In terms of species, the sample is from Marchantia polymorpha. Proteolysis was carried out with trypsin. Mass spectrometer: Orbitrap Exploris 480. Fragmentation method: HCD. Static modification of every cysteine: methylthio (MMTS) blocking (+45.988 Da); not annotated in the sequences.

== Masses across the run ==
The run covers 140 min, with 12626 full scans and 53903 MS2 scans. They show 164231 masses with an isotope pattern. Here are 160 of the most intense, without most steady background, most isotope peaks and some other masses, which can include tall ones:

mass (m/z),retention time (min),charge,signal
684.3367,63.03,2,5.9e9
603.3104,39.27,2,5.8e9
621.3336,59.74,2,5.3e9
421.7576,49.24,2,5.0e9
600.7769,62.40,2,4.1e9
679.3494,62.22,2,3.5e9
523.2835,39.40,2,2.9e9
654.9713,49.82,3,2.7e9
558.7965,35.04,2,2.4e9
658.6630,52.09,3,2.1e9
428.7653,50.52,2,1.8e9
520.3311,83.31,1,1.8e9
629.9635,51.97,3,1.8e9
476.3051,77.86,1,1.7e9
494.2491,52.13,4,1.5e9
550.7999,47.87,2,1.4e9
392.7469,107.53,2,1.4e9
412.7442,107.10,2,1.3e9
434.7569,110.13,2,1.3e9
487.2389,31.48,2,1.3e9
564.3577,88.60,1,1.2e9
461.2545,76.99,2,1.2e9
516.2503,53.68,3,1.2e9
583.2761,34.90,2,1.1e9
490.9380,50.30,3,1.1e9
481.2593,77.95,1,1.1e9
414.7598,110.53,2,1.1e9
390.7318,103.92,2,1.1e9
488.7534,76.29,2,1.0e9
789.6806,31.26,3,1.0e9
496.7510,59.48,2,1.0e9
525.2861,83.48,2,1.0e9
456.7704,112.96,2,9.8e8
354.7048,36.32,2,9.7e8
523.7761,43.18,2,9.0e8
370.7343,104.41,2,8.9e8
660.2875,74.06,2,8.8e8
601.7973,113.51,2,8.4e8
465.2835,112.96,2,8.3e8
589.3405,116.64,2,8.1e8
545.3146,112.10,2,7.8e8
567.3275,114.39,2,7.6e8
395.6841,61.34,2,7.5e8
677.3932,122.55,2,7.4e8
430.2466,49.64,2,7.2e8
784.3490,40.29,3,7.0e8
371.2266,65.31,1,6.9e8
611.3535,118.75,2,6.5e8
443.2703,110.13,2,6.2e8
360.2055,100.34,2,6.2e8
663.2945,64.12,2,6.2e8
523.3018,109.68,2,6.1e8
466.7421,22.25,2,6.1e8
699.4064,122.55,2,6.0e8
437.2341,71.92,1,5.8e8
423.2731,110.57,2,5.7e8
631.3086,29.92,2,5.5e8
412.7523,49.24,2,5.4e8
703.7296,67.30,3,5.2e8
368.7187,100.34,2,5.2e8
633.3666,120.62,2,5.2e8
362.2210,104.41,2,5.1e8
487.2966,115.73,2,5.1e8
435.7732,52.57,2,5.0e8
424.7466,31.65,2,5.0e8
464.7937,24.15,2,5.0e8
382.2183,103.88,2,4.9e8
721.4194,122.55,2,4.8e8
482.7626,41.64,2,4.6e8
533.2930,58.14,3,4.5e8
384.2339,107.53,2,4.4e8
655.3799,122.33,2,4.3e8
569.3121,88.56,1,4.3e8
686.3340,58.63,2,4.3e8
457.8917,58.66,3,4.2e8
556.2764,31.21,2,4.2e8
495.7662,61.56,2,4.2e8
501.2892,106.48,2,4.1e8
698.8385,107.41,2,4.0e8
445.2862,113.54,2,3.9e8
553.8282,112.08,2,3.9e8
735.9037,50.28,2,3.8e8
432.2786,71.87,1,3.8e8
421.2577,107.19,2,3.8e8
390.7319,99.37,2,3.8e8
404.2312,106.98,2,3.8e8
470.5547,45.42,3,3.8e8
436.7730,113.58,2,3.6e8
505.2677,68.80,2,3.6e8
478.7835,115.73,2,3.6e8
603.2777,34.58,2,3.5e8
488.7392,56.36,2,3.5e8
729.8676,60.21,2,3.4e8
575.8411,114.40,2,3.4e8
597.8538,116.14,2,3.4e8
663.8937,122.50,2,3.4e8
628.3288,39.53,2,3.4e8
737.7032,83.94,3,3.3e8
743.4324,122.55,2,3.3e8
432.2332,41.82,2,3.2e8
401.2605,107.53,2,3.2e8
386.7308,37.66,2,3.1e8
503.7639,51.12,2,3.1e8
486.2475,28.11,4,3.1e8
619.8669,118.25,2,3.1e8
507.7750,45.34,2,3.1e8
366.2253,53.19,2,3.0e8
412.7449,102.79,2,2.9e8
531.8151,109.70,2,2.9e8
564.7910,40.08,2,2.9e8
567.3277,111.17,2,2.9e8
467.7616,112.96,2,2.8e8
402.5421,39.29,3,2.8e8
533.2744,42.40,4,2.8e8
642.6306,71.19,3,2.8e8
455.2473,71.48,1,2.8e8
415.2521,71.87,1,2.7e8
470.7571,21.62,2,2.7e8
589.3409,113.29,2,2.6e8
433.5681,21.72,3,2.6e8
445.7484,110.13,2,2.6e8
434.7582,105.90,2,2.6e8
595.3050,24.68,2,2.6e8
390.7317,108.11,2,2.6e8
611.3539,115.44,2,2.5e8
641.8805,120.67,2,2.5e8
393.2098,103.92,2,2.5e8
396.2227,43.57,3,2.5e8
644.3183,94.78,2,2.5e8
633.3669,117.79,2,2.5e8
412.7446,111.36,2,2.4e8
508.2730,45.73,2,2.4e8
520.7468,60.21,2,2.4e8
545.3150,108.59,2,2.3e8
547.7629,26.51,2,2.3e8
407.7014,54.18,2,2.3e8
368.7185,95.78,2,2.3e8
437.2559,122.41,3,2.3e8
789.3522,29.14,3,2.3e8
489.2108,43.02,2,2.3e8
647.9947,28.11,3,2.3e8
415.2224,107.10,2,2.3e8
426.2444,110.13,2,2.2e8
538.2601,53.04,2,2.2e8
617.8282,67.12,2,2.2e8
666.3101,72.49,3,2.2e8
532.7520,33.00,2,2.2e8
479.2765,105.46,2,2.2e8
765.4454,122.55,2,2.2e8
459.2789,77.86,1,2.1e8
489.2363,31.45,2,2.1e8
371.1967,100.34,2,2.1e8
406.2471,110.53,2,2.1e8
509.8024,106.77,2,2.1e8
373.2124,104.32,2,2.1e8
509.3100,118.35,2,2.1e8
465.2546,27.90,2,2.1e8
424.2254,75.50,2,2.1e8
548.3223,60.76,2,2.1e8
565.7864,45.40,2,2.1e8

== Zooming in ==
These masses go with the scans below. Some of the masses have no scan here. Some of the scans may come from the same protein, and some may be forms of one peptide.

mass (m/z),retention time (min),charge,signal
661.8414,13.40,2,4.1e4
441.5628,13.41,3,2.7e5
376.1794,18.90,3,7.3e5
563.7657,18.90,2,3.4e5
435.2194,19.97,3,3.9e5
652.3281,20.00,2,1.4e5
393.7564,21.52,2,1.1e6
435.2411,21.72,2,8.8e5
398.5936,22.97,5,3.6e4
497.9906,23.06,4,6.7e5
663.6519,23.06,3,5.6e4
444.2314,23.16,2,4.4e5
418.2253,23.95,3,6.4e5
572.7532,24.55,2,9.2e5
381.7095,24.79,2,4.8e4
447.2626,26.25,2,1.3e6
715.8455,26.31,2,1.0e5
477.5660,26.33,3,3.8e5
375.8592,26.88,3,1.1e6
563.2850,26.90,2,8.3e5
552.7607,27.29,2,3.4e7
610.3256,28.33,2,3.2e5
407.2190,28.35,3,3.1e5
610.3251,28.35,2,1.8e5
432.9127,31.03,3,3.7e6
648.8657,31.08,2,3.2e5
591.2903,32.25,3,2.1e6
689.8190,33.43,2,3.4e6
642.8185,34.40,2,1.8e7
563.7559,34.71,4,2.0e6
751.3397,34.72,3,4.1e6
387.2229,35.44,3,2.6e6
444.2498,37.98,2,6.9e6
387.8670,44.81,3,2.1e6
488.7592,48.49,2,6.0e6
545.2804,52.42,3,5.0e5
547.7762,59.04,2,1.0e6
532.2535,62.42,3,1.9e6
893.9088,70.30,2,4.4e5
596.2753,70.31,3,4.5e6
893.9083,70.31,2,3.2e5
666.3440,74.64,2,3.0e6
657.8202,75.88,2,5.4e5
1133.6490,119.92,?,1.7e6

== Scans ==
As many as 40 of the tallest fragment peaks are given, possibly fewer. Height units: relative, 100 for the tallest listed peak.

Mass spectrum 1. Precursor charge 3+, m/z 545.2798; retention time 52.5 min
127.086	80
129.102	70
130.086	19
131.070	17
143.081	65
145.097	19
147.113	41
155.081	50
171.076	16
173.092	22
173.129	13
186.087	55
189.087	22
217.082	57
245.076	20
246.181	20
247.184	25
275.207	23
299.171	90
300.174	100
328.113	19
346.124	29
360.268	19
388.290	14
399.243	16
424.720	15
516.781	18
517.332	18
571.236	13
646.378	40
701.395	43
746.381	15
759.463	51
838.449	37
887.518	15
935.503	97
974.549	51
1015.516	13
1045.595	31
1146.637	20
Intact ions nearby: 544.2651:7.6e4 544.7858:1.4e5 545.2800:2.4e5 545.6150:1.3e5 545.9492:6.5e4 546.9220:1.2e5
Interpretation: AATDETASQLEELKK (0.99)
Protein: Structural maintenance of chromosomes protein (Mp_1g29090, A0AAF6AVF5)
Fragment annotation: 147.113 -> y1, 275.207 -> y2, 388.290 -> y3, 517.332 -> y4, 646.378 -> y5, 759.463 -> y6, 887.518 -> y7, 974.549 -> y8, 1045.595 -> y9, 1146.637 -> y10, 746.381 -> y13(2+), 143.081 -> b2, 129.102 -> y1-H2O, 130.086 -> y1-NH3, 571.236 -> b6-H2O, 328.113 -> internal-TDE-H2O, 346.124 -> internal-TDE

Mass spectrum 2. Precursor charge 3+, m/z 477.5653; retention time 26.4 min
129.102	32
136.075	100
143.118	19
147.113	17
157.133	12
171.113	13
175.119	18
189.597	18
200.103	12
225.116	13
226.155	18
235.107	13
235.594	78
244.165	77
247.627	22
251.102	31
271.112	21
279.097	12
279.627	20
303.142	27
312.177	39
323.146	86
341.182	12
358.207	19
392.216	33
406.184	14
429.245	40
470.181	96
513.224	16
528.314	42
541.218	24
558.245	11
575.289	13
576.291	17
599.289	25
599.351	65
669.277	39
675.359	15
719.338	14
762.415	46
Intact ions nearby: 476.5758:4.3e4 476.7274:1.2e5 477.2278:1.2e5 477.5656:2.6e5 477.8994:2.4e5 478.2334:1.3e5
Interpretation: HGGAM[Oxidation]AQYAVANPK (0.99)
Protein: Enoyl reductase (ER) domain-containing protein (AXG93_3818s1420, A0A176VGW6)
Fragment annotation: 147.113 -> y1, 244.165 -> y2, 358.207 -> y3, 429.245 -> y4, 528.314 -> y5, 599.351 -> y6, 762.415 -> y7, 323.146 -> b4, 470.181 -> b5, 235.594 -> b5(2+), 541.218 -> b6, 271.112 -> b6(2+), 669.277 -> b7, 129.102 -> y1-H2O, 226.155 -> y2-H2O, 341.182 -> y3-NH3, 406.184 -> b5-CH4SO, 513.224 -> a6, 143.118 -> internal-AV-CO, 171.113 -> internal-AV, 200.103 -> internal-AQ, 235.107 -> internal-YA, 136.075 -> immonium Y

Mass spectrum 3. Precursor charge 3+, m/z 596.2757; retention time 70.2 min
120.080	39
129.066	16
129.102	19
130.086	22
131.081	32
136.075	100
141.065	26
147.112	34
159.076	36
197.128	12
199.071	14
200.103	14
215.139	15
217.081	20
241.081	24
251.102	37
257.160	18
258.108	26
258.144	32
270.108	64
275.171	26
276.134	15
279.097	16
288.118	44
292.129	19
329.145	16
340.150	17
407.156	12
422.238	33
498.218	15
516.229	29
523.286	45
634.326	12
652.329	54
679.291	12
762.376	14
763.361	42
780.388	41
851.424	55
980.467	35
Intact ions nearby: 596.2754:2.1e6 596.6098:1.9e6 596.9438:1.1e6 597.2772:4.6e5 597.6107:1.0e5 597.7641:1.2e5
Interpretation: ASEIDYQEAQETFQK (0.99)
Protein: ATP synthase epsilon chain, chloroplastic (atpE, P06285)
Fragment annotation: 147.112 -> y1, 275.171 -> y2, 422.238 -> y3, 523.286 -> y4, 652.329 -> y5, 780.388 -> y6, 851.424 -> y7, 980.467 -> y8, 159.076 -> b2, 288.118 -> b3, 516.229 -> b5, 679.291 -> b6, 129.102 -> y1-H2O, 130.086 -> y1-NH3, 257.160 -> y2-H2O, 258.144 -> y2-NH3, 762.376 -> y6-H2O, 763.361 -> y6-NH3, 141.065 -> b2-H2O, 270.108 -> b3-H2O, 498.218 -> b5-H2O, 131.081 -> a2, 199.071 -> internal-SE-H2O, 200.103 -> internal-AQ, 217.081 -> internal-SE, 251.102 -> internal-DY-CO, 258.108 -> internal-QE, 276.134 -> internal-FQ, 279.097 -> internal-DY, 292.129 -> internal-YQ, 329.145 -> internal-QEA, 407.156 -> internal-DYQ, 120.080 -> immonium F, 136.075 -> immonium Y

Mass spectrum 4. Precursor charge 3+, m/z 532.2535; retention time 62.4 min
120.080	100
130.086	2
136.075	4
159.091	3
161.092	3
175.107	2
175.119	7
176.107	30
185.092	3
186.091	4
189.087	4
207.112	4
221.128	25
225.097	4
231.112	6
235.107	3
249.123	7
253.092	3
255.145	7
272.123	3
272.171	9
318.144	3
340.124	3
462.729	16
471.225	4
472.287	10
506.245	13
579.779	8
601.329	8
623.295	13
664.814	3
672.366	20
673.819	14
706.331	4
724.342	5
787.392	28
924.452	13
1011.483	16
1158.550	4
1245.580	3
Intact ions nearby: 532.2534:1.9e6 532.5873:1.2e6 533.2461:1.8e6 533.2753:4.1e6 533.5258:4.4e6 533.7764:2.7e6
Interpretation: FTTSFSHDAESLPR (0.99)
Protein: Protein ROOT HAIR DEFECTIVE 3 homolog (Mp_1g14480, A0AAF6AQ49)
Fragment annotation: 175.119 -> y1, 272.171 -> y2, 472.287 -> y4, 601.329 -> y5, 672.366 -> y6, 787.392 -> y7, 924.452 -> y8, 462.729 -> y8(2+), 1011.483 -> y9, 506.245 -> y9(2+), 1158.550 -> y10, 579.779 -> y10(2+), 1245.580 -> y11, 623.295 -> y11(2+), 673.819 -> y12(2+), 724.342 -> y13(2+), 249.123 -> b2, 255.145 -> y2-NH3, 664.814 -> y12-H2O(2+), 231.112 -> b2-H2O, 221.128 -> a2, 161.092 -> internal-TS-CO, 189.087 -> internal-TS, 207.112 -> internal-SF-CO, 225.097 -> internal-SH, 235.107 -> internal-SF, 253.092 -> internal-HD, 340.124 -> internal-SHD, 120.080 -> immonium F

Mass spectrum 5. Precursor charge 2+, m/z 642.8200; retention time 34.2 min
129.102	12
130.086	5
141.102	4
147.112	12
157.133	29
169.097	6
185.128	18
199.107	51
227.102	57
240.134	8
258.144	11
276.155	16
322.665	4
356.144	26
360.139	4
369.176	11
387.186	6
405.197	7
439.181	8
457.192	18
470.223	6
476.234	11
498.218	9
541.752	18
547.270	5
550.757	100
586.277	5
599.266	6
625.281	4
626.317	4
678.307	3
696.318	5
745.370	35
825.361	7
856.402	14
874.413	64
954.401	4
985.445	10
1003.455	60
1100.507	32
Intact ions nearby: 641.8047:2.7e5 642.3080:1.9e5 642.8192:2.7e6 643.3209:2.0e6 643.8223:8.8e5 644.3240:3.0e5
Interpretation: IAPEETPAAEEK (0.99)
Protein: Uncharacterized protein (AXG93_3751s1060, A0A176W0X1)
Fragment annotation: 147.112 -> y1, 276.155 -> y2, 405.197 -> y3, 476.234 -> y4, 547.270 -> y5, 322.665 -> y6(2+), 745.370 -> y7, 874.413 -> y8, 1003.455 -> y9, 1100.507 -> y10, 550.757 -> y10(2+), 586.277 -> y11(2+), 185.128 -> b2, 129.102 -> y1-H2O, 130.086 -> y1-NH3, 258.144 -> y2-H2O, 387.186 -> y3-H2O, 626.317 -> y6-H2O, 856.402 -> y8-H2O, 985.445 -> y9-H2O, 541.752 -> y10-H2O(2+), 157.133 -> a2, 141.102 -> internal-AP-CO, 169.097 -> internal-AP, 199.107 -> internal-TP, 227.102 -> internal-PE, 240.134 -> internal-PAA, 356.144 -> internal-PEE, 360.139 -> internal-EET, 369.176 -> internal-PAAE, 457.192 -> internal-PEET, 498.218 -> internal-PAAEE, 625.281 -> internal-PEETPA

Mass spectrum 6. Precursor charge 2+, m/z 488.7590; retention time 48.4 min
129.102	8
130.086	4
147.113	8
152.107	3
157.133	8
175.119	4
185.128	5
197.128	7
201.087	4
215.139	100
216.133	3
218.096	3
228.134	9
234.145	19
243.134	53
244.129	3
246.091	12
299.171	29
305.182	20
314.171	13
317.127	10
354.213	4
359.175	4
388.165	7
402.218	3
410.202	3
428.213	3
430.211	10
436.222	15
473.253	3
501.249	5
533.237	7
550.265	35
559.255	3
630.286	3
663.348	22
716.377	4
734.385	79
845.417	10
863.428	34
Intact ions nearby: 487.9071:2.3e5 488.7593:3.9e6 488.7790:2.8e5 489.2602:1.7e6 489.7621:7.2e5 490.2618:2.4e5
Interpretation: LEAINMASK (0.99)
Protein: ATP synthase epsilon chain, chloroplastic (atpE, P06285)
Fragment annotation: 147.113 -> y1, 234.145 -> y2, 305.182 -> y3, 436.222 -> y4, 550.265 -> y5, 663.348 -> y6, 734.385 -> y7, 863.428 -> y8, 243.134 -> b2, 314.171 -> b3, 129.102 -> y1-H2O, 130.086 -> y1-NH3, 216.133 -> y2-H2O, 533.237 -> y5-NH3, 716.377 -> y7-H2O, 845.417 -> y8-H2O, 215.139 -> a2, 157.133 -> internal-AI-CO, 185.128 -> internal-AI, 201.087 -> internal-EA, 218.096 -> internal-NM-CO, 228.134 -> internal-IN, 246.091 -> internal-NM, 299.171 -> internal-AIN, 317.127 -> internal-NMA, 359.175 -> internal-INM, 428.213 -> internal-EAIN, 430.211 -> internal-AINM

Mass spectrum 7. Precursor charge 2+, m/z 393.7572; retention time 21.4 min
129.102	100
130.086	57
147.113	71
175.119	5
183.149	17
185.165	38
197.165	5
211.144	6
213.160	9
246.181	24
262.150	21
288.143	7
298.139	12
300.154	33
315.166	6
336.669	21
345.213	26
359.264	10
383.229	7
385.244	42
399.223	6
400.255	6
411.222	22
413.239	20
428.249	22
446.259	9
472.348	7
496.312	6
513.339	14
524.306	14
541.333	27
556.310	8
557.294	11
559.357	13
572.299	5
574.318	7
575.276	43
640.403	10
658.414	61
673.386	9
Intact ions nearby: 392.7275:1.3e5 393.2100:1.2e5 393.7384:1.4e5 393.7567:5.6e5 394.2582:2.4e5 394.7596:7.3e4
Interpretation: KGEILVK (0.99)
Protein: Enoyl reductase (ER) domain-containing protein (AXG93_3818s1420, A0A176VGW6)
Fragment annotation: 147.113 -> y1, 246.181 -> y2, 359.264 -> y3, 472.348 -> y4, 658.414 -> y6, 315.166 -> b3, 428.249 -> b4, 541.333 -> b5, 640.403 -> b6, 129.102 -> y1-H2O, 130.086 -> y1-NH3, 298.139 -> b3-NH3, 411.222 -> b4-NH3, 524.306 -> b5-NH3, 400.255 -> a4, 513.339 -> a5, 385.244 -> p-NH3(2+), 185.165 -> internal-LV-CO, 213.160 -> internal-LV, 300.154 -> internal-GEI, 413.239 -> internal-GEIL

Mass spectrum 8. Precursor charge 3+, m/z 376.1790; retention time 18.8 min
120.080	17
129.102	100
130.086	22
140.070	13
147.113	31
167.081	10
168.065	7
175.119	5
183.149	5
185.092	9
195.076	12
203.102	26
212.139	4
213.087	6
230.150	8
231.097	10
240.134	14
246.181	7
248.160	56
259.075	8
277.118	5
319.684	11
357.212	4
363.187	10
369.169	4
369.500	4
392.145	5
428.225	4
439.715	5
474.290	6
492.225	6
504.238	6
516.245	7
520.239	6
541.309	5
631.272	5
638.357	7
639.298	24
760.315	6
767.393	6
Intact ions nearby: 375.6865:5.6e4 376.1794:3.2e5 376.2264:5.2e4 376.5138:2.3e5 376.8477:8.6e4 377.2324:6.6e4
Interpretation: TEEKFEDTK (0.99)
Protein: Uncharacterized protein (AXG93_3751s1060, A0A176W0X1)
Fragment annotation: 147.113 -> y1, 248.160 -> y2, 363.187 -> y3, 492.225 -> y4, 639.298 -> y5, 767.393 -> y6, 231.097 -> b2, 129.102 -> y1-H2O, 130.086 -> y1-NH3, 230.150 -> y2-H2O, 439.715 -> y7-H2O(2+), 504.238 -> y8-H2O(2+), 213.087 -> b2-H2O, 203.102 -> a2, 277.118 -> internal-FE, 392.145 -> internal-FED, 520.239 -> internal-KFED, 120.080 -> immonium F

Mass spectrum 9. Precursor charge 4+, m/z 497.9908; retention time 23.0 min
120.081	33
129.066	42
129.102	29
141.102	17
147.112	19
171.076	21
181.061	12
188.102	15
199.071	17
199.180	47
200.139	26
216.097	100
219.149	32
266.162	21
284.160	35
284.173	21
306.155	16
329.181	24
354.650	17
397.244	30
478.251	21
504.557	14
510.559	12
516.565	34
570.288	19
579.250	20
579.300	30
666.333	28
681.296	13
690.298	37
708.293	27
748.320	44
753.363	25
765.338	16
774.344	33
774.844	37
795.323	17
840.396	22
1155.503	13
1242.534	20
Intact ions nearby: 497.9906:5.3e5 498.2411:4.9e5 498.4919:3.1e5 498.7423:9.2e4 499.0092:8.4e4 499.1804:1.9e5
Interpretation: TNLLPAHSGEESSSTGHHK (0.99)
Protein: CRAL-TRIO domain-containing protein (AXG93_3053s1060, A0A176WS77)
Fragment annotation: 147.112 -> y1, 284.173 -> y2, 478.251 -> y4, 579.300 -> y5, 666.333 -> y6, 753.363 -> y7, 840.396 -> y8, 1155.503 -> y11, 1242.534 -> y12, 690.298 -> y13(2+), 774.344 -> y15(2+), 516.565 -> y15(3+), 216.097 -> b2, 329.181 -> b3, 129.102 -> y1-H2O, 266.162 -> y2-H2O, 681.296 -> y13-H2O(2+), 765.338 -> y15-H2O(2+), 199.071 -> b2-NH3, 188.102 -> a2, 306.155 -> internal-PAH, 579.250 -> internal-PAHSGE, 774.844 -> y15(2+) iso1

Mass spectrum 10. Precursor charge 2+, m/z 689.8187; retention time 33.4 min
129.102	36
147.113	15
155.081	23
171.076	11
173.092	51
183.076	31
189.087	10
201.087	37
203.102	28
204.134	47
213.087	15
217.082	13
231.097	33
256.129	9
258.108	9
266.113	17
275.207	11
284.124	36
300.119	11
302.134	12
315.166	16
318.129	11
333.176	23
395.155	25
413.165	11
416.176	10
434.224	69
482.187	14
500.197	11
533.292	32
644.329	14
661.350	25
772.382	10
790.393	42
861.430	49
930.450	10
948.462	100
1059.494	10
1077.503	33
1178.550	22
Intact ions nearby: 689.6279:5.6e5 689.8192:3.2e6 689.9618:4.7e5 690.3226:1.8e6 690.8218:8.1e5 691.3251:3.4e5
Interpretation: EATESAEQVTEGK (0.99)
Protein: Nucleolar complex-associated protein 3 N-terminal domain-containing protein (AXG93_2490s1290, A0A176W5M6)
Fragment annotation: 147.113 -> y1, 204.134 -> y2, 333.176 -> y3, 434.224 -> y4, 533.292 -> y5, 661.350 -> y6, 790.393 -> y7, 861.430 -> y8, 948.462 -> y9, 1077.503 -> y10, 1178.550 -> y11, 201.087 -> b2, 302.134 -> b3, 129.102 -> y1-H2O, 315.166 -> y3-H2O, 644.329 -> y6-NH3, 772.382 -> y7-H2O, 930.450 -> y9-H2O, 1059.494 -> y10-H2O, 183.076 -> b2-H2O, 284.124 -> b3-H2O, 413.165 -> b4-H2O, 500.197 -> b5-H2O, 173.092 -> a2, 189.087 -> internal-ES-CO, 203.102 -> internal-TE-CO, 213.087 -> internal-TE-H2O, 217.082 -> internal-ES, 231.097 -> internal-TE, 258.108 -> internal-EQ, 300.119 -> internal-TES-H2O, 318.129 -> internal-TES, 416.176 -> internal-SAEQ

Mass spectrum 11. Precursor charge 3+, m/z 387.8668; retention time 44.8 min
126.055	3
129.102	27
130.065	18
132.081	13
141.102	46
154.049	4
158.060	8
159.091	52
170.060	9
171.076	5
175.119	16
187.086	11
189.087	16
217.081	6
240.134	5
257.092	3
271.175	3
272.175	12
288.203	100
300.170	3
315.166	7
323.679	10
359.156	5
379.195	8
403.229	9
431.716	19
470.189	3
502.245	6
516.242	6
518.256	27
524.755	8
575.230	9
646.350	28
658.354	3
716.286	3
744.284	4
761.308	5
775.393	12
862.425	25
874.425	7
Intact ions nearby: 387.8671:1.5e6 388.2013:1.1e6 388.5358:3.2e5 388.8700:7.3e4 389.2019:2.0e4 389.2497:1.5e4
Interpretation: LWSEKDDIR (0.99)
Protein: Protein ROOT HAIR DEFECTIVE 3 homolog (Mp_1g14480, A0AAF6AQ49)
Fragment annotation: 175.119 -> y1, 288.203 -> y2, 403.229 -> y3, 518.256 -> y4, 646.350 -> y5, 323.679 -> y5(2+), 775.393 -> y6, 862.425 -> y7, 431.716 -> y7(2+), 524.755 -> y8(2+), 300.170 -> b2, 516.242 -> b4, 271.175 -> y2-NH3, 315.166 -> y5-NH3(2+), 379.195 -> y6-H2O(2+), 272.175 -> a2, 189.087 -> internal-SE-CO, 217.081 -> internal-SE, 359.156 -> internal-KDD, 159.091 -> immonium W

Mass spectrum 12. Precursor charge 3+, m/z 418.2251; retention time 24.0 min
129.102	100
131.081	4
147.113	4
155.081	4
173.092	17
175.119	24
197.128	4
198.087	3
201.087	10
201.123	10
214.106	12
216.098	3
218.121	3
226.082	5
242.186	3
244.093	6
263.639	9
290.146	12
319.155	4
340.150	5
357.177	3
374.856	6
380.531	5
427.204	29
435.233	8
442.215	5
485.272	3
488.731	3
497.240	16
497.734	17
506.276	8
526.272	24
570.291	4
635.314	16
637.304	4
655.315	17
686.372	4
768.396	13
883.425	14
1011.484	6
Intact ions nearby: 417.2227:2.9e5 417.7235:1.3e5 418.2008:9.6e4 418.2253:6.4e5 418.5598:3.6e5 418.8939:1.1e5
Interpretation: LKQDLEVHDR (0.99)
Protein: Structural maintenance of chromosomes protein (Mp_1g29090, A0AAF6AVF5)
Fragment annotation: 175.119 -> y1, 290.146 -> y2, 427.204 -> y3, 214.106 -> y3(2+), 526.272 -> y4, 263.639 -> y4(2+), 655.315 -> y5, 768.396 -> y6, 883.425 -> y7, 442.215 -> y7(2+), 1011.484 -> y8, 570.291 -> y9(2+), 380.531 -> y9(3+), 242.186 -> b2, 485.272 -> b4, 637.304 -> y5-H2O, 319.155 -> y5-H2O(2+), 497.240 -> y8-H2O(2+), 497.734 -> y8-NH3(2+), 216.098 -> internal-QD-CO, 244.093 -> internal-QD, 357.177 -> internal-QDL

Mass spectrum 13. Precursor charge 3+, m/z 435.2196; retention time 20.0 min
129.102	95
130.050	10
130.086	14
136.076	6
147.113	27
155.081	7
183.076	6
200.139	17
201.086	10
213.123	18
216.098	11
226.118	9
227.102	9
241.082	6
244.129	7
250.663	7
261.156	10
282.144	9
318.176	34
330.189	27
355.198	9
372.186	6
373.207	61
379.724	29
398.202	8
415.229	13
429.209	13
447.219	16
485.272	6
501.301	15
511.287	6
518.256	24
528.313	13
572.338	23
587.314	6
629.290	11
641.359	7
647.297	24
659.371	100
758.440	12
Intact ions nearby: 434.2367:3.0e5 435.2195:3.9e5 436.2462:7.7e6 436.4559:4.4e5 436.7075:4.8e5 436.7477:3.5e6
Interpretation: AKTNLEEAEGNK (0.99)
Protein: ATP synthase epsilon chain, chloroplastic (atpE, P06285)
Fragment annotation: 147.113 -> y1, 261.156 -> y2, 318.176 -> y3, 447.219 -> y4, 518.256 -> y5, 647.297 -> y6, 200.139 -> b2, 415.229 -> b4, 528.313 -> b5, 129.102 -> y1-H2O, 130.086 -> y1-NH3, 244.129 -> y2-NH3, 429.209 -> y4-H2O, 629.290 -> y6-H2O, 398.202 -> b4-NH3, 511.287 -> b5-NH3

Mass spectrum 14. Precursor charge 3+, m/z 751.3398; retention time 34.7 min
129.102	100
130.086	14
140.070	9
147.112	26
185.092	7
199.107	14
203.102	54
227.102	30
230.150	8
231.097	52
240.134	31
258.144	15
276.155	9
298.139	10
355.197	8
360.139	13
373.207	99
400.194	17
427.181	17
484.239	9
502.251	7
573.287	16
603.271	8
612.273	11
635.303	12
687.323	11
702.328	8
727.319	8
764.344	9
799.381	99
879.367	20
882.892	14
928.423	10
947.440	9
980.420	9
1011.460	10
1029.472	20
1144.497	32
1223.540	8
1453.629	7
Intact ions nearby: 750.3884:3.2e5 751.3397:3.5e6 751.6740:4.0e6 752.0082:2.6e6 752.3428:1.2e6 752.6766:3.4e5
Interpretation: TEEKFEDTKDTEPEAEPEK (0.99)
Protein: Uncharacterized protein (AXG93_3751s1060, A0A176W0X1)
Fragment annotation: 147.112 -> y1, 276.155 -> y2, 373.207 -> y3, 502.251 -> y4, 573.287 -> y5, 702.328 -> y6, 799.381 -> y7, 400.194 -> y7(2+), 928.423 -> y8, 1029.472 -> y9, 1144.497 -> y10, 687.323 -> y12(2+), 882.892 -> y15(2+), 1011.460 -> y17(2+), 231.097 -> b2, 360.139 -> b3, 635.303 -> b5, 764.344 -> b6, 879.367 -> b7, 980.420 -> b8, 1223.540 -> b10, 612.273 -> b10(2+), 1453.629 -> b12, 727.319 -> b12(2+), 129.102 -> y1-H2O, 130.086 -> y1-NH3, 258.144 -> y2-H2O, 355.197 -> y3-H2O, 484.239 -> y4-H2O, 603.271 -> b10-H2O(2+), 203.102 -> a2, 199.107 -> internal-EP-CO, 227.102 -> internal-EP, 230.150 -> internal-TK, 298.139 -> internal-PEA, 427.181 -> internal-EPEA

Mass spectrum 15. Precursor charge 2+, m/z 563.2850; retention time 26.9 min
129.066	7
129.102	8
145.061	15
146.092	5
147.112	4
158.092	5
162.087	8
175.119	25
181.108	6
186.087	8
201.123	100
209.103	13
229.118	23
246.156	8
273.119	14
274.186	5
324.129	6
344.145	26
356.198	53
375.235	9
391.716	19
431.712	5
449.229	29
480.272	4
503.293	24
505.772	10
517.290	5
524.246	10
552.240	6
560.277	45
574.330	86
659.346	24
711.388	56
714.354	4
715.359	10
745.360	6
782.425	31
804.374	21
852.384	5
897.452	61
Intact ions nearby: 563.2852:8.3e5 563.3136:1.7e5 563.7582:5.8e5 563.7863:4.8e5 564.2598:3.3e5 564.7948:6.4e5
Interpretation: DIDAHAQTVR (0.99)
Protein: Protein ROOT HAIR DEFECTIVE 3 homolog (Mp_1g14480, A0AAF6AQ49)
Fragment annotation: 175.119 -> y1, 274.186 -> y2, 375.235 -> y3, 503.293 -> y4, 574.330 -> y5, 711.388 -> y6, 356.198 -> y6(2+), 782.425 -> y7, 391.716 -> y7(2+), 897.452 -> y8, 449.229 -> y8(2+), 505.772 -> y9(2+), 229.118 -> b2, 344.145 -> b3, 552.240 -> b5, 852.384 -> b8, 158.092 -> y1-NH3, 201.123 -> a2, 524.246 -> a5, 181.108 -> internal-AH-CO, 209.103 -> internal-AH, 324.129 -> internal-DAH

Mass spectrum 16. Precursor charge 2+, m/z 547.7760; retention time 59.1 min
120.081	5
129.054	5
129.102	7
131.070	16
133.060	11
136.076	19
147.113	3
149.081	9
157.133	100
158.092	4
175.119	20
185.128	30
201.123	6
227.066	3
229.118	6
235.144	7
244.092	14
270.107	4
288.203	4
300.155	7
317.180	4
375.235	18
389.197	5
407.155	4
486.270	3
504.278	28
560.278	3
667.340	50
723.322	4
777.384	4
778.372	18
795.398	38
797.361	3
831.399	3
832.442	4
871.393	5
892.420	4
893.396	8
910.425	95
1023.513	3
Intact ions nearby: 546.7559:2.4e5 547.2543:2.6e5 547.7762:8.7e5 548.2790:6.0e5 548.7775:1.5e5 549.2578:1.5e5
Interpretation: ALDQYESLR (0.99)
Protein: Structural maintenance of chromosomes protein (Mp_1g29090, A0AAF6AVF5)
Fragment annotation: 175.119 -> y1, 288.203 -> y2, 375.235 -> y3, 504.278 -> y4, 667.340 -> y5, 795.398 -> y6, 910.425 -> y7, 1023.513 -> y8, 185.128 -> b2, 300.155 -> b3, 158.092 -> y1-NH3, 486.270 -> y4-H2O, 777.384 -> y6-H2O, 778.372 -> y6-NH3, 389.197 -> y6-H2O(2+), 892.420 -> y7-H2O, 893.396 -> y7-NH3, 157.133 -> a2, 201.123 -> internal-SL, 229.118 -> internal-LD, 244.092 -> internal-DQ, 407.155 -> internal-DQY, 136.076 -> immonium Y

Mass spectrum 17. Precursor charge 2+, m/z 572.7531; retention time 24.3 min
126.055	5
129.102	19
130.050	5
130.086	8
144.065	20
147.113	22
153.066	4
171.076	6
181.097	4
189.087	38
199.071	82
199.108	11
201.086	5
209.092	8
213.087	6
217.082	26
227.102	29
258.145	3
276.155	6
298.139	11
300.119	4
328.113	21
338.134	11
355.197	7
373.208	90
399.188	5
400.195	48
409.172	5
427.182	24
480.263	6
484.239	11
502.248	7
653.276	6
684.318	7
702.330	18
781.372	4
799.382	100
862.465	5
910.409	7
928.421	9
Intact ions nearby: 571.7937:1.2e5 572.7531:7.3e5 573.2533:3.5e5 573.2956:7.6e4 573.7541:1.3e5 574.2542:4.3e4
Relative to scan 14, the neutral mass is about 1107.51 Da lighter. Shared peaks include scan 14's y1, y2, y3, y4, y6, y7, y7(2+) and y8.
Interpretation: DTEPEAEPEK (0.99)
Protein: Uncharacterized protein (AXG93_3751s1060, A0A176W0X1)
Fragment annotation: 147.113 -> y1, 276.155 -> y2, 373.208 -> y3, 502.248 -> y4, 702.330 -> y6, 799.382 -> y7, 400.195 -> y7(2+), 928.421 -> y8, 217.082 -> b2, 129.102 -> y1-H2O, 130.086 -> y1-NH3, 258.145 -> y2-H2O, 355.197 -> y3-H2O, 484.239 -> y4-H2O, 684.318 -> y6-H2O, 781.372 -> y7-H2O, 910.409 -> y8-H2O, 199.071 -> b2-H2O, 328.113 -> b3-H2O, 189.087 -> a2, 199.108 -> internal-EP-CO, 201.086 -> internal-EA, 209.092 -> internal-EP-H2O, 227.102 -> internal-EP, 298.139 -> internal-PEA, 427.182 -> internal-EPEA, 653.276 -> internal-PEAEPE

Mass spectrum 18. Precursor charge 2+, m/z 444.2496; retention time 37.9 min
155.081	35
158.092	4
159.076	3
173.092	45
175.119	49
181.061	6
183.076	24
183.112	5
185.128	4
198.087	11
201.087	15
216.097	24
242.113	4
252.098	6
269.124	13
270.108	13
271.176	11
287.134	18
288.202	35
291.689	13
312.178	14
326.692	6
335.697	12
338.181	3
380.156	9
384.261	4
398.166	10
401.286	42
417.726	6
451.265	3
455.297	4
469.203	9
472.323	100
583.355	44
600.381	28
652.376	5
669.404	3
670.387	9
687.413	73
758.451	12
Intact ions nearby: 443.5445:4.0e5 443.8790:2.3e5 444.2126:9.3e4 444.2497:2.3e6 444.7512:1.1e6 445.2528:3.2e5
Interpretation: EASQALLR (0.99)
Protein: Protein ROOT HAIR DEFECTIVE 3 homolog (Mp_1g14480, A0AAF6AQ49)
Fragment annotation: 175.119 -> y1, 288.202 -> y2, 401.286 -> y3, 472.323 -> y4, 600.381 -> y5, 687.413 -> y6, 758.451 -> y7, 201.087 -> b2, 158.092 -> y1-NH3, 271.176 -> y2-NH3, 384.261 -> y3-NH3, 455.297 -> y4-NH3, 583.355 -> y5-NH3, 669.404 -> y6-H2O, 670.387 -> y6-NH3, 335.697 -> y6-NH3(2+), 183.076 -> b2-H2O, 270.108 -> b3-H2O, 398.166 -> b4-H2O, 469.203 -> b5-H2O, 173.092 -> a2, 159.076 -> internal-AS, 185.128 -> internal-AL, 198.087 -> internal-SQ-H2O, 216.097 -> internal-SQ, 269.124 -> internal-ASQ-H2O, 287.134 -> internal-ASQ

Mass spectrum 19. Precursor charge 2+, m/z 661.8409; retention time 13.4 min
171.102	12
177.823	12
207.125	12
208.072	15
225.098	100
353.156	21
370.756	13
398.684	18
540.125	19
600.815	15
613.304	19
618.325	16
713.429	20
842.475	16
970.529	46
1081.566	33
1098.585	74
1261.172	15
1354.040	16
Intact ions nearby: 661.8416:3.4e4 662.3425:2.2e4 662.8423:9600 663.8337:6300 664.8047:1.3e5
Interpretation: SHQQELRPAEK (0.99)
Protein: Structural maintenance of chromosomes protein (Mp_1g29090, A0AAF6AVF5)
Fragment annotation: 713.429 -> y6, 842.475 -> y7, 970.529 -> y8, 1098.585 -> y9, 618.325 -> y10(2+), 225.098 -> b2, 353.156 -> b3, 1081.566 -> y9-NH3

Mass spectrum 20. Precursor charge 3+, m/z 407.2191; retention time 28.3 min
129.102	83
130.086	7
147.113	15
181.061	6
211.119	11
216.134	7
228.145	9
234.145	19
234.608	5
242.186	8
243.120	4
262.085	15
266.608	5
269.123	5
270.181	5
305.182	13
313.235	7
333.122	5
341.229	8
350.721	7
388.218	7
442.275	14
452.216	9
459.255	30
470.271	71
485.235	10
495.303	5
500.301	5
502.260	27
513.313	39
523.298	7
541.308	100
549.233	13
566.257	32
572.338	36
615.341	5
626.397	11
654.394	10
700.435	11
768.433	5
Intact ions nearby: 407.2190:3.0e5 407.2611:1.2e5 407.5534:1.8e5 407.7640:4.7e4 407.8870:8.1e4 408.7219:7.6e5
Against scan 6, this peptide measures about 243.13 Da heavier. The peaks in common include that scan's y1, y2 and y3.
Interpretation: ARLEAINM[Oxidation]ASK (0.99)
Protein: ATP synthase epsilon chain, chloroplastic (atpE, P06285)
Fragment annotation: 147.113 -> y1, 234.145 -> y2, 305.182 -> y3, 452.216 -> y4, 566.257 -> y5, 228.145 -> b2, 341.229 -> b3, 470.271 -> b4, 541.308 -> b5, 654.394 -> b6, 768.433 -> b7, 129.102 -> y1-H2O, 130.086 -> y1-NH3, 216.134 -> y2-H2O, 388.218 -> y4-CH4SO, 502.260 -> y5-CH4SO, 549.233 -> y5-NH3, 615.341 -> y6-CH4SO, 211.119 -> b2-NH3, 523.298 -> b5-H2O, 313.235 -> a3, 442.275 -> a4, 513.313 -> a5, 626.397 -> a6, 262.085 -> internal-NM[Oxidation], 333.122 -> internal-NM[Oxidation]A

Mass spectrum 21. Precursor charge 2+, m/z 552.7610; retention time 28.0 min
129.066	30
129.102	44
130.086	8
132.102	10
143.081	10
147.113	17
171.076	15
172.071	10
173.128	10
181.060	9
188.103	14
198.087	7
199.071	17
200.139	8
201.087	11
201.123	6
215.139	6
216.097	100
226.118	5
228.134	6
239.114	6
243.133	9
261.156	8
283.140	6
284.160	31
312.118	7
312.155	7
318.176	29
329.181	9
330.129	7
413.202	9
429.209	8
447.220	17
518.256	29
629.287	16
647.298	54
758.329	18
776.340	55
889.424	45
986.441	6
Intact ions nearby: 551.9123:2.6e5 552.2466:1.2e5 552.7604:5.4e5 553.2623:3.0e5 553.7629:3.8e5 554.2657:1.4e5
Compared with scan 13, the neutral mass is about 199.13 Da lighter. Shared peaks include that scan's y1, y2, y3, y4, y5 and y6. Shifted by that mass: scan 13's b4 to 216.097 (b2 here), b5 to 329.181 (b3 here).
Interpretation: TNLEEAEGNK (0.99)
Protein: ATP synthase epsilon chain, chloroplastic (atpE, P06285)
Fragment annotation: 147.113 -> y1, 261.156 -> y2, 318.176 -> y3, 447.220 -> y4, 518.256 -> y5, 647.298 -> y6, 776.340 -> y7, 889.424 -> y8, 216.097 -> b2, 329.181 -> b3, 129.102 -> y1-H2O, 130.086 -> y1-NH3, 429.209 -> y4-H2O, 629.287 -> y6-H2O, 758.329 -> y7-H2O, 986.441 -> y9-NH3, 198.087 -> b2-H2O, 199.071 -> b2-NH3, 312.155 -> b3-NH3, 188.103 -> a2, 172.071 -> internal-GN, 200.139 -> internal-NL-CO, 201.087 -> internal-EA, 215.139 -> internal-LE-CO, 228.134 -> internal-NL, 243.133 -> internal-LE, 312.118 -> internal-EEA-H2O, 330.129 -> internal-EEA

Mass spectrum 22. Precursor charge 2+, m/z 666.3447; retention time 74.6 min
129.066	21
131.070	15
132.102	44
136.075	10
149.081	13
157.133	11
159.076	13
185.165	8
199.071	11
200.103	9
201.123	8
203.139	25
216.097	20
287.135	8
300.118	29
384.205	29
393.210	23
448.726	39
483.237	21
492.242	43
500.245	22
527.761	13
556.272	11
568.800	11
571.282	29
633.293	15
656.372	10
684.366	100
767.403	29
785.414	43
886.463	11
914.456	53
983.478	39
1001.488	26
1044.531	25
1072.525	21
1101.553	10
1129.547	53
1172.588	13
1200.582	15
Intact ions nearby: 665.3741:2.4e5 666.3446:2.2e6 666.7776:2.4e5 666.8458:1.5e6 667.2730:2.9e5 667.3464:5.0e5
Interpretation: RVEDALTESAGAL (0.99)
Protein: Protein ROOT HAIR DEFECTIVE 3 homolog (Mp_1g14480, A0AAF6AQ49)
Fragment annotation: 132.102 -> y1, 203.139 -> y2, 500.245 -> b4, 571.282 -> b5, 684.366 -> b6, 785.414 -> b7, 393.210 -> b7(2+), 914.456 -> b8, 1001.488 -> b9, 1072.525 -> b10, 1129.547 -> b11, 1200.582 -> b12, 767.403 -> b7-H2O, 384.205 -> b7-H2O(2+), 448.726 -> b8-H2O(2+), 983.478 -> b9-H2O, 492.242 -> b9-H2O(2+), 527.761 -> b10-H2O(2+), 556.272 -> b11-H2O(2+), 656.372 -> a6, 886.463 -> a8, 1044.531 -> a10, 1101.553 -> a11, 1172.588 -> a12, 129.066 -> internal-AG, 159.076 -> internal-SA, 200.103 -> internal-AGA, 216.097 -> internal-SAG, 287.135 -> internal-SAGA

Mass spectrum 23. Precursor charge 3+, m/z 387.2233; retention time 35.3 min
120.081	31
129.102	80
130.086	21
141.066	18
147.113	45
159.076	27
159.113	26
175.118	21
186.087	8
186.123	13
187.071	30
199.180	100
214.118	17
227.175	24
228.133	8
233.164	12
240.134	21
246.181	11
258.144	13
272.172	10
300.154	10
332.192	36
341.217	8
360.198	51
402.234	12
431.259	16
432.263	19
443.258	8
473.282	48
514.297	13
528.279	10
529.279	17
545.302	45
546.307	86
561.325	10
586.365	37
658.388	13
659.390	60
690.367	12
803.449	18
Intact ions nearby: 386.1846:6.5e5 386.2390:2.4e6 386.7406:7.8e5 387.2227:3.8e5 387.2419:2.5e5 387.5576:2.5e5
Interpretation: VEKLESEVVK (0.90)
Protein: CRAL-TRIO domain-containing protein (AXG93_3053s1060, A0A176WS77)
Fragment annotation: 147.113 -> y1, 246.181 -> y2, 561.325 -> y5, 690.367 -> y6, 803.449 -> y7, 129.102 -> y1-H2O, 130.086 -> y1-NH3

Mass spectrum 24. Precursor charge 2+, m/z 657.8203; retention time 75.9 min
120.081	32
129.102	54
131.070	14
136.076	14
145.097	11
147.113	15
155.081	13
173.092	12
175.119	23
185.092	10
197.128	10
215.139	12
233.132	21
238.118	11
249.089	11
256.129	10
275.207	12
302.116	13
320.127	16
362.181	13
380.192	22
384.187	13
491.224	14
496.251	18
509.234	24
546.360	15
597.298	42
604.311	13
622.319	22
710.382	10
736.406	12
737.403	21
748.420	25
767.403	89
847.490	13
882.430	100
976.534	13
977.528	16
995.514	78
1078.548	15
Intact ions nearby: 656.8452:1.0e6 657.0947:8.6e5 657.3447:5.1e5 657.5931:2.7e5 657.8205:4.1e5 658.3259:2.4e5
Interpretation: ATM[Oxidation]LDGLTSFSR (0.99)
Protein: Protein ROOT HAIR DEFECTIVE 3 homolog (Mp_1g14480, A0AAF6AQ49)
Fragment annotation: 175.119 -> y1, 496.251 -> y4, 597.298 -> y5, 710.382 -> y6, 767.403 -> y7, 882.430 -> y8, 995.514 -> y9, 173.092 -> b2, 320.127 -> b3, 1078.548 -> y10-CH4SO, 155.081 -> b2-H2O, 256.129 -> b3-CH4SO, 302.116 -> b3-H2O, 145.097 -> a2, 197.128 -> internal-LT-H2O, 215.139 -> internal-LT, 249.089 -> internal-TM[Oxidation], 120.081 -> immonium F
Another precursor seems to contribute: ELHELLTNNSPGTQLEVSDGTLKK, charge 4, m/z 656.59; its peaks: 147.113 -> y1, 275.207 -> y2, 380.192 -> b3, 509.234 -> b4, 546.360 -> y5, 622.319 -> b5, 748.420 -> y7, 847.490 -> y8, 976.534 -> y9

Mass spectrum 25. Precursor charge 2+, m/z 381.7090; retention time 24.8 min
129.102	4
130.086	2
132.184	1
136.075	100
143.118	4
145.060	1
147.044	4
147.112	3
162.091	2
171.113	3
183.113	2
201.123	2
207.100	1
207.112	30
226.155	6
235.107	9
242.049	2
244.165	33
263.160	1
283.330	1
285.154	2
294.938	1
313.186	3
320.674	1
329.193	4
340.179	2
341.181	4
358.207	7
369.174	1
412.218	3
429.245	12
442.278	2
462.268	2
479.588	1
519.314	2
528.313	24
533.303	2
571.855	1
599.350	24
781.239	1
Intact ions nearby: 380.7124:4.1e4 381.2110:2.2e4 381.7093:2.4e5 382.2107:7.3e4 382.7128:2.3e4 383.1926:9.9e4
Relative to scan 2, this peptide measures about 668.27 Da lighter. The peaks in common include scan 2's y1, y2, y3, y4, y5 and y6.
Interpretation: YAVANPK (0.99)
Protein: Enoyl reductase (ER) domain-containing protein (AXG93_3818s1420, A0A176VGW6)
Fragment annotation: 147.112 -> y1, 244.165 -> y2, 358.207 -> y3, 429.245 -> y4, 528.313 -> y5, 599.350 -> y6, 235.107 -> b2, 129.102 -> y1-H2O, 130.086 -> y1-NH3, 226.155 -> y2-H2O, 341.181 -> y3-NH3, 412.218 -> y4-NH3, 207.112 -> a2, 143.118 -> internal-AV-CO, 171.113 -> internal-AV, 285.154 -> internal-VAN, 136.075 -> immonium Y

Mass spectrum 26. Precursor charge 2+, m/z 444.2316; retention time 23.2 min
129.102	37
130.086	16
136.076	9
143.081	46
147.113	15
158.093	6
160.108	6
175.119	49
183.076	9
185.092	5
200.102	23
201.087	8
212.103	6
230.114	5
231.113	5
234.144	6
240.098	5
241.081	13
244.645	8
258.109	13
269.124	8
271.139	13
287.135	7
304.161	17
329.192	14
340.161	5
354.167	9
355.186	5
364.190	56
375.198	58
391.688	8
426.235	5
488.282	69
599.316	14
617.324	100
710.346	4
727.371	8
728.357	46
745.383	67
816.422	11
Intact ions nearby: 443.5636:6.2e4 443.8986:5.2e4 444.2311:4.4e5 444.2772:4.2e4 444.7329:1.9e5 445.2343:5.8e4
Interpretation: AAQELAER (0.99)
Protein: Structural maintenance of chromosomes protein (Mp_1g29090, A0AAF6AVF5)
Fragment annotation: 175.119 -> y1, 304.161 -> y2, 375.198 -> y3, 488.282 -> y4, 244.645 -> y4(2+), 617.324 -> y5, 745.383 -> y6, 816.422 -> y7, 143.081 -> b2, 271.139 -> b3, 158.093 -> y1-NH3, 287.135 -> y2-NH3, 599.316 -> y5-H2O, 727.371 -> y6-H2O, 728.357 -> y6-NH3, 364.190 -> y6-H2O(2+), 183.076 -> internal-AE-H2O, 200.102 -> internal-AQ, 201.087 -> internal-AE, 230.114 -> internal-QE-CO, 240.098 -> internal-QE-H2O, 258.109 -> internal-QE

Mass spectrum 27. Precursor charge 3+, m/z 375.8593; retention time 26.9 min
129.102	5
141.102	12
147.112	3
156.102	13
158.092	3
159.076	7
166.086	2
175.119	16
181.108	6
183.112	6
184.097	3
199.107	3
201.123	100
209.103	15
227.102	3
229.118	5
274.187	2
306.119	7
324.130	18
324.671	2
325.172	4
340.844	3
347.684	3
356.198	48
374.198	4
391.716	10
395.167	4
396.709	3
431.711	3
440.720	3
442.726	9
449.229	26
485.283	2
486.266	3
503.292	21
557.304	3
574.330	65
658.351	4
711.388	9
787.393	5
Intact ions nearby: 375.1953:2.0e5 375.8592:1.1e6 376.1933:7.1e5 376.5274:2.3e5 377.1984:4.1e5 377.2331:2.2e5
The same neutral mass as scan 15, in a different charge state and at about the same time. The peaks in common include scan 15's y1, y2, y4, y5, y6, y6(2+), y7(2+) and y8(2+).
Interpretation: DIDAHAQTVR (0.99)
Protein: Protein ROOT HAIR DEFECTIVE 3 homolog (Mp_1g14480, A0AAF6AQ49)
Fragment annotation: 175.119 -> y1, 274.187 -> y2, 503.292 -> y4, 574.330 -> y5, 711.388 -> y6, 356.198 -> y6(2+), 391.716 -> y7(2+), 449.229 -> y8(2+), 229.118 -> b2, 158.092 -> y1-NH3, 485.283 -> y4-H2O, 486.266 -> y4-NH3, 557.304 -> y5-NH3, 347.684 -> y6-NH3(2+), 440.720 -> y8-NH3(2+), 201.123 -> a2, 181.108 -> internal-AH-CO, 209.103 -> internal-AH, 324.130 -> internal-DAH, 395.167 -> internal-DAHA

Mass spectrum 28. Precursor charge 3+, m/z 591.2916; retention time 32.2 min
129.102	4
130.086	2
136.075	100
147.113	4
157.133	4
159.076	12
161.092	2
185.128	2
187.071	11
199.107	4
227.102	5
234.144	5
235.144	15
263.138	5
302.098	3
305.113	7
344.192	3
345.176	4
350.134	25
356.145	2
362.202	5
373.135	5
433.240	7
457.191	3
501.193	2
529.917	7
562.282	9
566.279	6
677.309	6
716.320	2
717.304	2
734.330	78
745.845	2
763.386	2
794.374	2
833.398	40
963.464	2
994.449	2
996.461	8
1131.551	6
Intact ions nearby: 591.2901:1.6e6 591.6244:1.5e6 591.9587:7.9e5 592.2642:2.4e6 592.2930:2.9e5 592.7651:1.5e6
Compared with scan 5, this peptide measures about 487.23 Da heavier. Shared peaks include that scan's b2 and y1. Shifted by that mass, divided by the ion's charge: that scan's y2 to 763.386 (y6 here), y4 to 963.464 (y8 here), y6(2+) to 566.279 (y10(2+) here), y10(2+) to 794.374 (y14(2+) here).
Interpretation: IAPEETPAAEEKTEEK (0.90)
Protein: Uncharacterized protein (AXG93_3751s1060, A0A176W0X1)
Fragment annotation: 147.113 -> y1, 763.386 -> y6, 963.464 -> y8, 1131.551 -> y10, 566.279 -> y10(2+), 745.845 -> y13(2+), 794.374 -> y14(2+), 529.917 -> y14(3+), 185.128 -> b2, 129.102 -> y1-H2O, 130.086 -> y1-NH3, 157.133 -> a2
Another precursor seems to contribute: DAYVGDEAQSK, charge 2, m/z 591.77; its peaks: 187.071 -> b2, 234.144 -> y2, 350.134 -> b3, 362.202 -> y3, 433.240 -> y4, 562.282 -> y5, 677.309 -> y6, 734.330 -> y7, 833.398 -> y8, 996.461 -> y9

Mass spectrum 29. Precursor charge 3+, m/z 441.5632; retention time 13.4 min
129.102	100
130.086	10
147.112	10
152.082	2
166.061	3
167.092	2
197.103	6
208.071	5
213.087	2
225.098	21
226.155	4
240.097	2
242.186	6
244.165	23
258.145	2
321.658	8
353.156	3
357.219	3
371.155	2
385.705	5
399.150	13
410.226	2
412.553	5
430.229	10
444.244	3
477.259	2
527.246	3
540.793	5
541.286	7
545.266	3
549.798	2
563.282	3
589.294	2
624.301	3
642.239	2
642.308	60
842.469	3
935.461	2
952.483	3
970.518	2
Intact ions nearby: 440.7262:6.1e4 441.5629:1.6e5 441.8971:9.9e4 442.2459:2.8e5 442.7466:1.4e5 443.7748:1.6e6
Same neutral mass as scan 19, in a different charge state and at about the same time. Recurring here: that scan's b2, b3 and y7.
Interpretation: SHQQELRPAEK (0.99)
Protein: Structural maintenance of chromosomes protein (Mp_1g29090, A0AAF6AVF5)
Fragment annotation: 147.112 -> y1, 444.244 -> y4, 357.219 -> y6(2+), 842.469 -> y7, 549.798 -> y9(2+), 412.553 -> y10(3+), 225.098 -> b2, 353.156 -> b3, 129.102 -> y1-H2O, 130.086 -> y1-NH3, 258.145 -> y2-H2O, 477.259 -> y8-NH3(2+), 540.793 -> y9-H2O(2+), 541.286 -> y9-NH3(2+), 197.103 -> a2

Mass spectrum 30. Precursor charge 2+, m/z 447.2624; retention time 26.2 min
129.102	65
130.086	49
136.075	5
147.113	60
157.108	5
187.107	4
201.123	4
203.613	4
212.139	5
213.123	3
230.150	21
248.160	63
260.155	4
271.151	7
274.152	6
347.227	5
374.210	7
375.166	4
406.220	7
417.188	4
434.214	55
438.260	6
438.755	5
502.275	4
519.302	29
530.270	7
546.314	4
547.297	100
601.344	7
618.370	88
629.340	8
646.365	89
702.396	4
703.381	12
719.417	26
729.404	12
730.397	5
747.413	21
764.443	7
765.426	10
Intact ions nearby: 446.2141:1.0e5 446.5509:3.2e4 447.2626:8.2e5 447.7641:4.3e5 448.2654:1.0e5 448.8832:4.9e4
Interpretation: RNYLVTK (0.99)
Protein: Protein ROOT HAIR DEFECTIVE 3 homolog (Mp_1g14480, A0AAF6AQ49)
Fragment annotation: 147.113 -> y1, 248.160 -> y2, 347.227 -> y3, 271.151 -> b2, 434.214 -> b3, 547.297 -> b4, 274.152 -> b4(2+), 646.365 -> b5, 747.413 -> b6, 374.210 -> b6(2+), 129.102 -> y1-H2O, 130.086 -> y1-NH3, 230.150 -> y2-H2O, 417.188 -> b3-NH3, 530.270 -> b4-NH3, 629.340 -> b5-NH3, 729.404 -> b6-H2O, 406.220 -> a3, 519.302 -> a4, 618.370 -> a5, 719.417 -> a6, 438.260 -> p-H2O(2+), 201.123 -> internal-VT, 136.075 -> immonium Y

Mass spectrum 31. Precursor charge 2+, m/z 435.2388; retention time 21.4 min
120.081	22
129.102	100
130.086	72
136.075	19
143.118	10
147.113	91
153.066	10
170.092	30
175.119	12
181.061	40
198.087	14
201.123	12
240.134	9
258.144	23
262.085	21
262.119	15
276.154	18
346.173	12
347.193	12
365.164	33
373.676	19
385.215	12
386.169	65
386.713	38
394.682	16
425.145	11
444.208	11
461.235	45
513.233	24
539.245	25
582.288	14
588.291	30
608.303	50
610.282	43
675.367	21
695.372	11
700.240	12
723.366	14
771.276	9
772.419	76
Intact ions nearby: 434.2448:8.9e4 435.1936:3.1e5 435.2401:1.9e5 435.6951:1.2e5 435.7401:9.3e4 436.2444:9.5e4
Interpretation: PPSQEAIK (0.99)
Protein: Protein ROOT HAIR DEFECTIVE 3 homolog (Mp_1g14480, A0AAF6AQ49)
Fragment annotation: 147.113 -> y1, 675.367 -> y6, 772.419 -> y7, 386.713 -> y7(2+), 539.245 -> b5, 610.282 -> b6, 723.366 -> b7, 129.102 -> y1-H2O, 130.086 -> y1-NH3, 582.288 -> a6, 695.372 -> a7, 513.233 -> internal-PSQEA

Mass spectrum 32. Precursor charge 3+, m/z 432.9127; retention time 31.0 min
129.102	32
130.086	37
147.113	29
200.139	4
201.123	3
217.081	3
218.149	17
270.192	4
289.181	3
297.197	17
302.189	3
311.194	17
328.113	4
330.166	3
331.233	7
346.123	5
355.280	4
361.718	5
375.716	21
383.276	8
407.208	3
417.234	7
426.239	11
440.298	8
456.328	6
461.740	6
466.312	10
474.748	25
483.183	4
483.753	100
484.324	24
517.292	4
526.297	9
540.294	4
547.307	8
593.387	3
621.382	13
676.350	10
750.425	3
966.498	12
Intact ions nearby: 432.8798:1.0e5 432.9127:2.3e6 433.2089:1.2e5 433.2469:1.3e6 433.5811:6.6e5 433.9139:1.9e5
Interpretation: RLLTHETDIAK (0.99)
Protein: Protein ROOT HAIR DEFECTIVE 3 homolog (Mp_1g14480, A0AAF6AQ49)
Fragment annotation: 147.113 -> y1, 218.149 -> y2, 331.233 -> y3, 547.307 -> y5, 676.350 -> y6, 407.208 -> y7(2+), 270.192 -> b2, 383.276 -> b3, 484.324 -> b4, 621.382 -> b5, 311.194 -> b5(2+), 750.425 -> b6, 375.716 -> b6(2+), 426.239 -> b7(2+), 966.498 -> b8, 483.753 -> b8(2+), 540.294 -> b9(2+), 129.102 -> y1-H2O, 130.086 -> y1-NH3, 200.139 -> y2-H2O, 201.123 -> y2-NH3, 330.166 -> y6-NH3(2+), 466.312 -> b4-H2O, 302.189 -> b5-H2O(2+), 417.234 -> b7-H2O(2+), 474.748 -> b8-H2O(2+), 355.280 -> a3, 456.328 -> a4, 593.387 -> a5, 217.081 -> internal-TD, 328.113 -> internal-ETD-H2O, 346.123 -> internal-ETD, 483.183 -> internal-HETD

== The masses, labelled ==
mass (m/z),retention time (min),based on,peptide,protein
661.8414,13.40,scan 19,SHQQELRPAEK,Structural maintenance of chromosomes protein (A0AAF6AVF5)
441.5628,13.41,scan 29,SHQQELRPAEK,Structural maintenance of chromosomes protein (A0AAF6AVF5)
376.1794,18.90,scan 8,TEEKFEDTK,Uncharacterized protein (A0A176W0X1)
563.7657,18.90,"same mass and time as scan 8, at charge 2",TEEKFEDTK,Uncharacterized protein (A0A176W0X1)
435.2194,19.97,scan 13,AKTNLEEAEGNK,atpE
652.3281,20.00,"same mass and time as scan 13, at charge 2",AKTNLEEAEGNK,atpE
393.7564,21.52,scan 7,KGEILVK,Enoyl reductase (ER) domain-containing protein (A0A176VGW6)
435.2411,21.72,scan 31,PPSQEAIK,Protein ROOT HAIR DEFECTIVE 3 homolog (A0AAF6AQ49)
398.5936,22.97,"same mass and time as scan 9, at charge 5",TNLLPAHSGEESSSTGHHK,CRAL-TRIO domain-containing protein (A0A176WS77)
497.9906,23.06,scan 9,TNLLPAHSGEESSSTGHHK,CRAL-TRIO domain-containing protein (A0A176WS77)
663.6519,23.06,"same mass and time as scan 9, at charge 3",TNLLPAHSGEESSSTGHHK,CRAL-TRIO domain-containing protein (A0A176WS77)
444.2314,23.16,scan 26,AAQELAER,Structural maintenance of chromosomes protein (A0AAF6AVF5)
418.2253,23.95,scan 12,LKQDLEVHDR,Structural maintenance of chromosomes protein (A0AAF6AVF5)
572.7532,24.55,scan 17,DTEPEAEPEK,Uncharacterized protein (A0A176W0X1)
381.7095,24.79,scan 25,YAVANPK,Enoyl reductase (ER) domain-containing protein (A0A176VGW6)
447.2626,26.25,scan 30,RNYLVTK,Protein ROOT HAIR DEFECTIVE 3 homolog (A0AAF6AQ49)
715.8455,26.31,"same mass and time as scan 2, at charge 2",HGGAM[Oxidation]AQYAVANPK,Enoyl reductase (ER) domain-containing protein (A0A176VGW6)
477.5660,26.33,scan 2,HGGAM[Oxidation]AQYAVANPK,Enoyl reductase (ER) domain-containing protein (A0A176VGW6)
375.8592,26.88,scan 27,DIDAHAQTVR,Protein ROOT HAIR DEFECTIVE 3 homolog (A0AAF6AQ49)
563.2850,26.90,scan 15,DIDAHAQTVR,Protein ROOT HAIR DEFECTIVE 3 homolog (A0AAF6AQ49)
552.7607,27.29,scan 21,TNLEEAEGNK,atpE
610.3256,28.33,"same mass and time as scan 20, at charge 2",ARLEAINM[Oxidation]ASK,atpE
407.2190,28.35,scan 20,ARLEAINM[Oxidation]ASK,atpE
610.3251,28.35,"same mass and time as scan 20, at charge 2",ARLEAINM[Oxidation]ASK,atpE
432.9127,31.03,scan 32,RLLTHETDIAK,Protein ROOT HAIR DEFECTIVE 3 homolog (A0AAF6AQ49)
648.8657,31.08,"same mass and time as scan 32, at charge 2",RLLTHETDIAK,Protein ROOT HAIR DEFECTIVE 3 homolog (A0AAF6AQ49)
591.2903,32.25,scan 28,IAPEETPAAEEKTEEK,Uncharacterized protein (A0A176W0X1)
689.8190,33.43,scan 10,EATESAEQVTEGK,Nucleolar complex-associated protein 3 N-terminal domain-containing protein (A0A176W5M6)
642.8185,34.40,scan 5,IAPEETPAAEEK,Uncharacterized protein (A0A176W0X1)
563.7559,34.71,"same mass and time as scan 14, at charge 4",TEEKFEDTKDTEPEAEPEK,Uncharacterized protein (A0A176W0X1)
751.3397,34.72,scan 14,TEEKFEDTKDTEPEAEPEK,Uncharacterized protein (A0A176W0X1)
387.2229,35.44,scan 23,VEKLESEVVK,CRAL-TRIO domain-containing protein (A0A176WS77)
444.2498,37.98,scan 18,EASQALLR,Protein ROOT HAIR DEFECTIVE 3 homolog (A0AAF6AQ49)
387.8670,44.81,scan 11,LWSEKDDIR,Protein ROOT HAIR DEFECTIVE 3 homolog (A0AAF6AQ49)
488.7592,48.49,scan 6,LEAINMASK,atpE
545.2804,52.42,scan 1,AATDETASQLEELKK,Structural maintenance of chromosomes protein (A0AAF6AVF5)
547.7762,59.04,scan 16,ALDQYESLR,Structural maintenance of chromosomes protein (A0AAF6AVF5)
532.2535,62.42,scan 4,FTTSFSHDAESLPR,Protein ROOT HAIR DEFECTIVE 3 homolog (A0AAF6AQ49)
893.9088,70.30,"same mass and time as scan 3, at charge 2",ASEIDYQEAQETFQK,atpE
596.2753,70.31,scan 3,ASEIDYQEAQETFQK,atpE
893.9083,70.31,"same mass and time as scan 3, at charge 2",ASEIDYQEAQETFQK,atpE
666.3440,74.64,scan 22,RVEDALTESAGAL,Protein ROOT HAIR DEFECTIVE 3 homolog (A0AAF6AQ49)
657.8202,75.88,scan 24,ATM[Oxidation]LDGLTSFSR,Protein ROOT HAIR DEFECTIVE 3 homolog (A0AAF6AQ49)
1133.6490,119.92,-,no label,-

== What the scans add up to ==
- Scans 1, 12, 16, 19, 26 and 29: 5 peptides of Structural maintenance of chromosomes protein (Mp_1g29090, A0AAF6AVF5). These scans cover residues 395-404, 803-810, 863-877, 970-980 and 1007-1015 of its 1220 residues.
- Scans 2, 7 and 25: 3 peptides of Enoyl reductase (ER) domain-containing protein (AXG93_3818s1420, A0A176VGW6). These scans cover residues 208-214 and 276-289 of its 506 residues.
- Scans 3, 6, 13, 20 and 21: 5 peptides of ATP synthase epsilon chain, chloroplastic (atpE, P06285). These scans cover residues 83-109 and 124-134 of its 135 residues.
- Scans 4, 11, 15, 18, 22, 24, 27, 30, 31 and 32: 9 peptides of Protein ROOT HAIR DEFECTIVE 3 homolog (Mp_1g14480, A0AAF6AQ49). These scans cover residues 378-384, 466-475, 489-501, 515-525, 543-554, 564-571, 576-598 and 638-645 of its 858 residues.
- Scans 5, 8, 14, 17 and 28: 5 peptides of Uncharacterized protein (AXG93_3751s1060, A0A176W0X1). These scans cover residues 32-62 of its 120 residues.
- Scans 9 and 23: 2 peptides of CRAL-TRIO domain-containing protein (AXG93_3053s1060, A0A176WS77). These scans cover residues 383-401 and 584-593 of its 670 residues.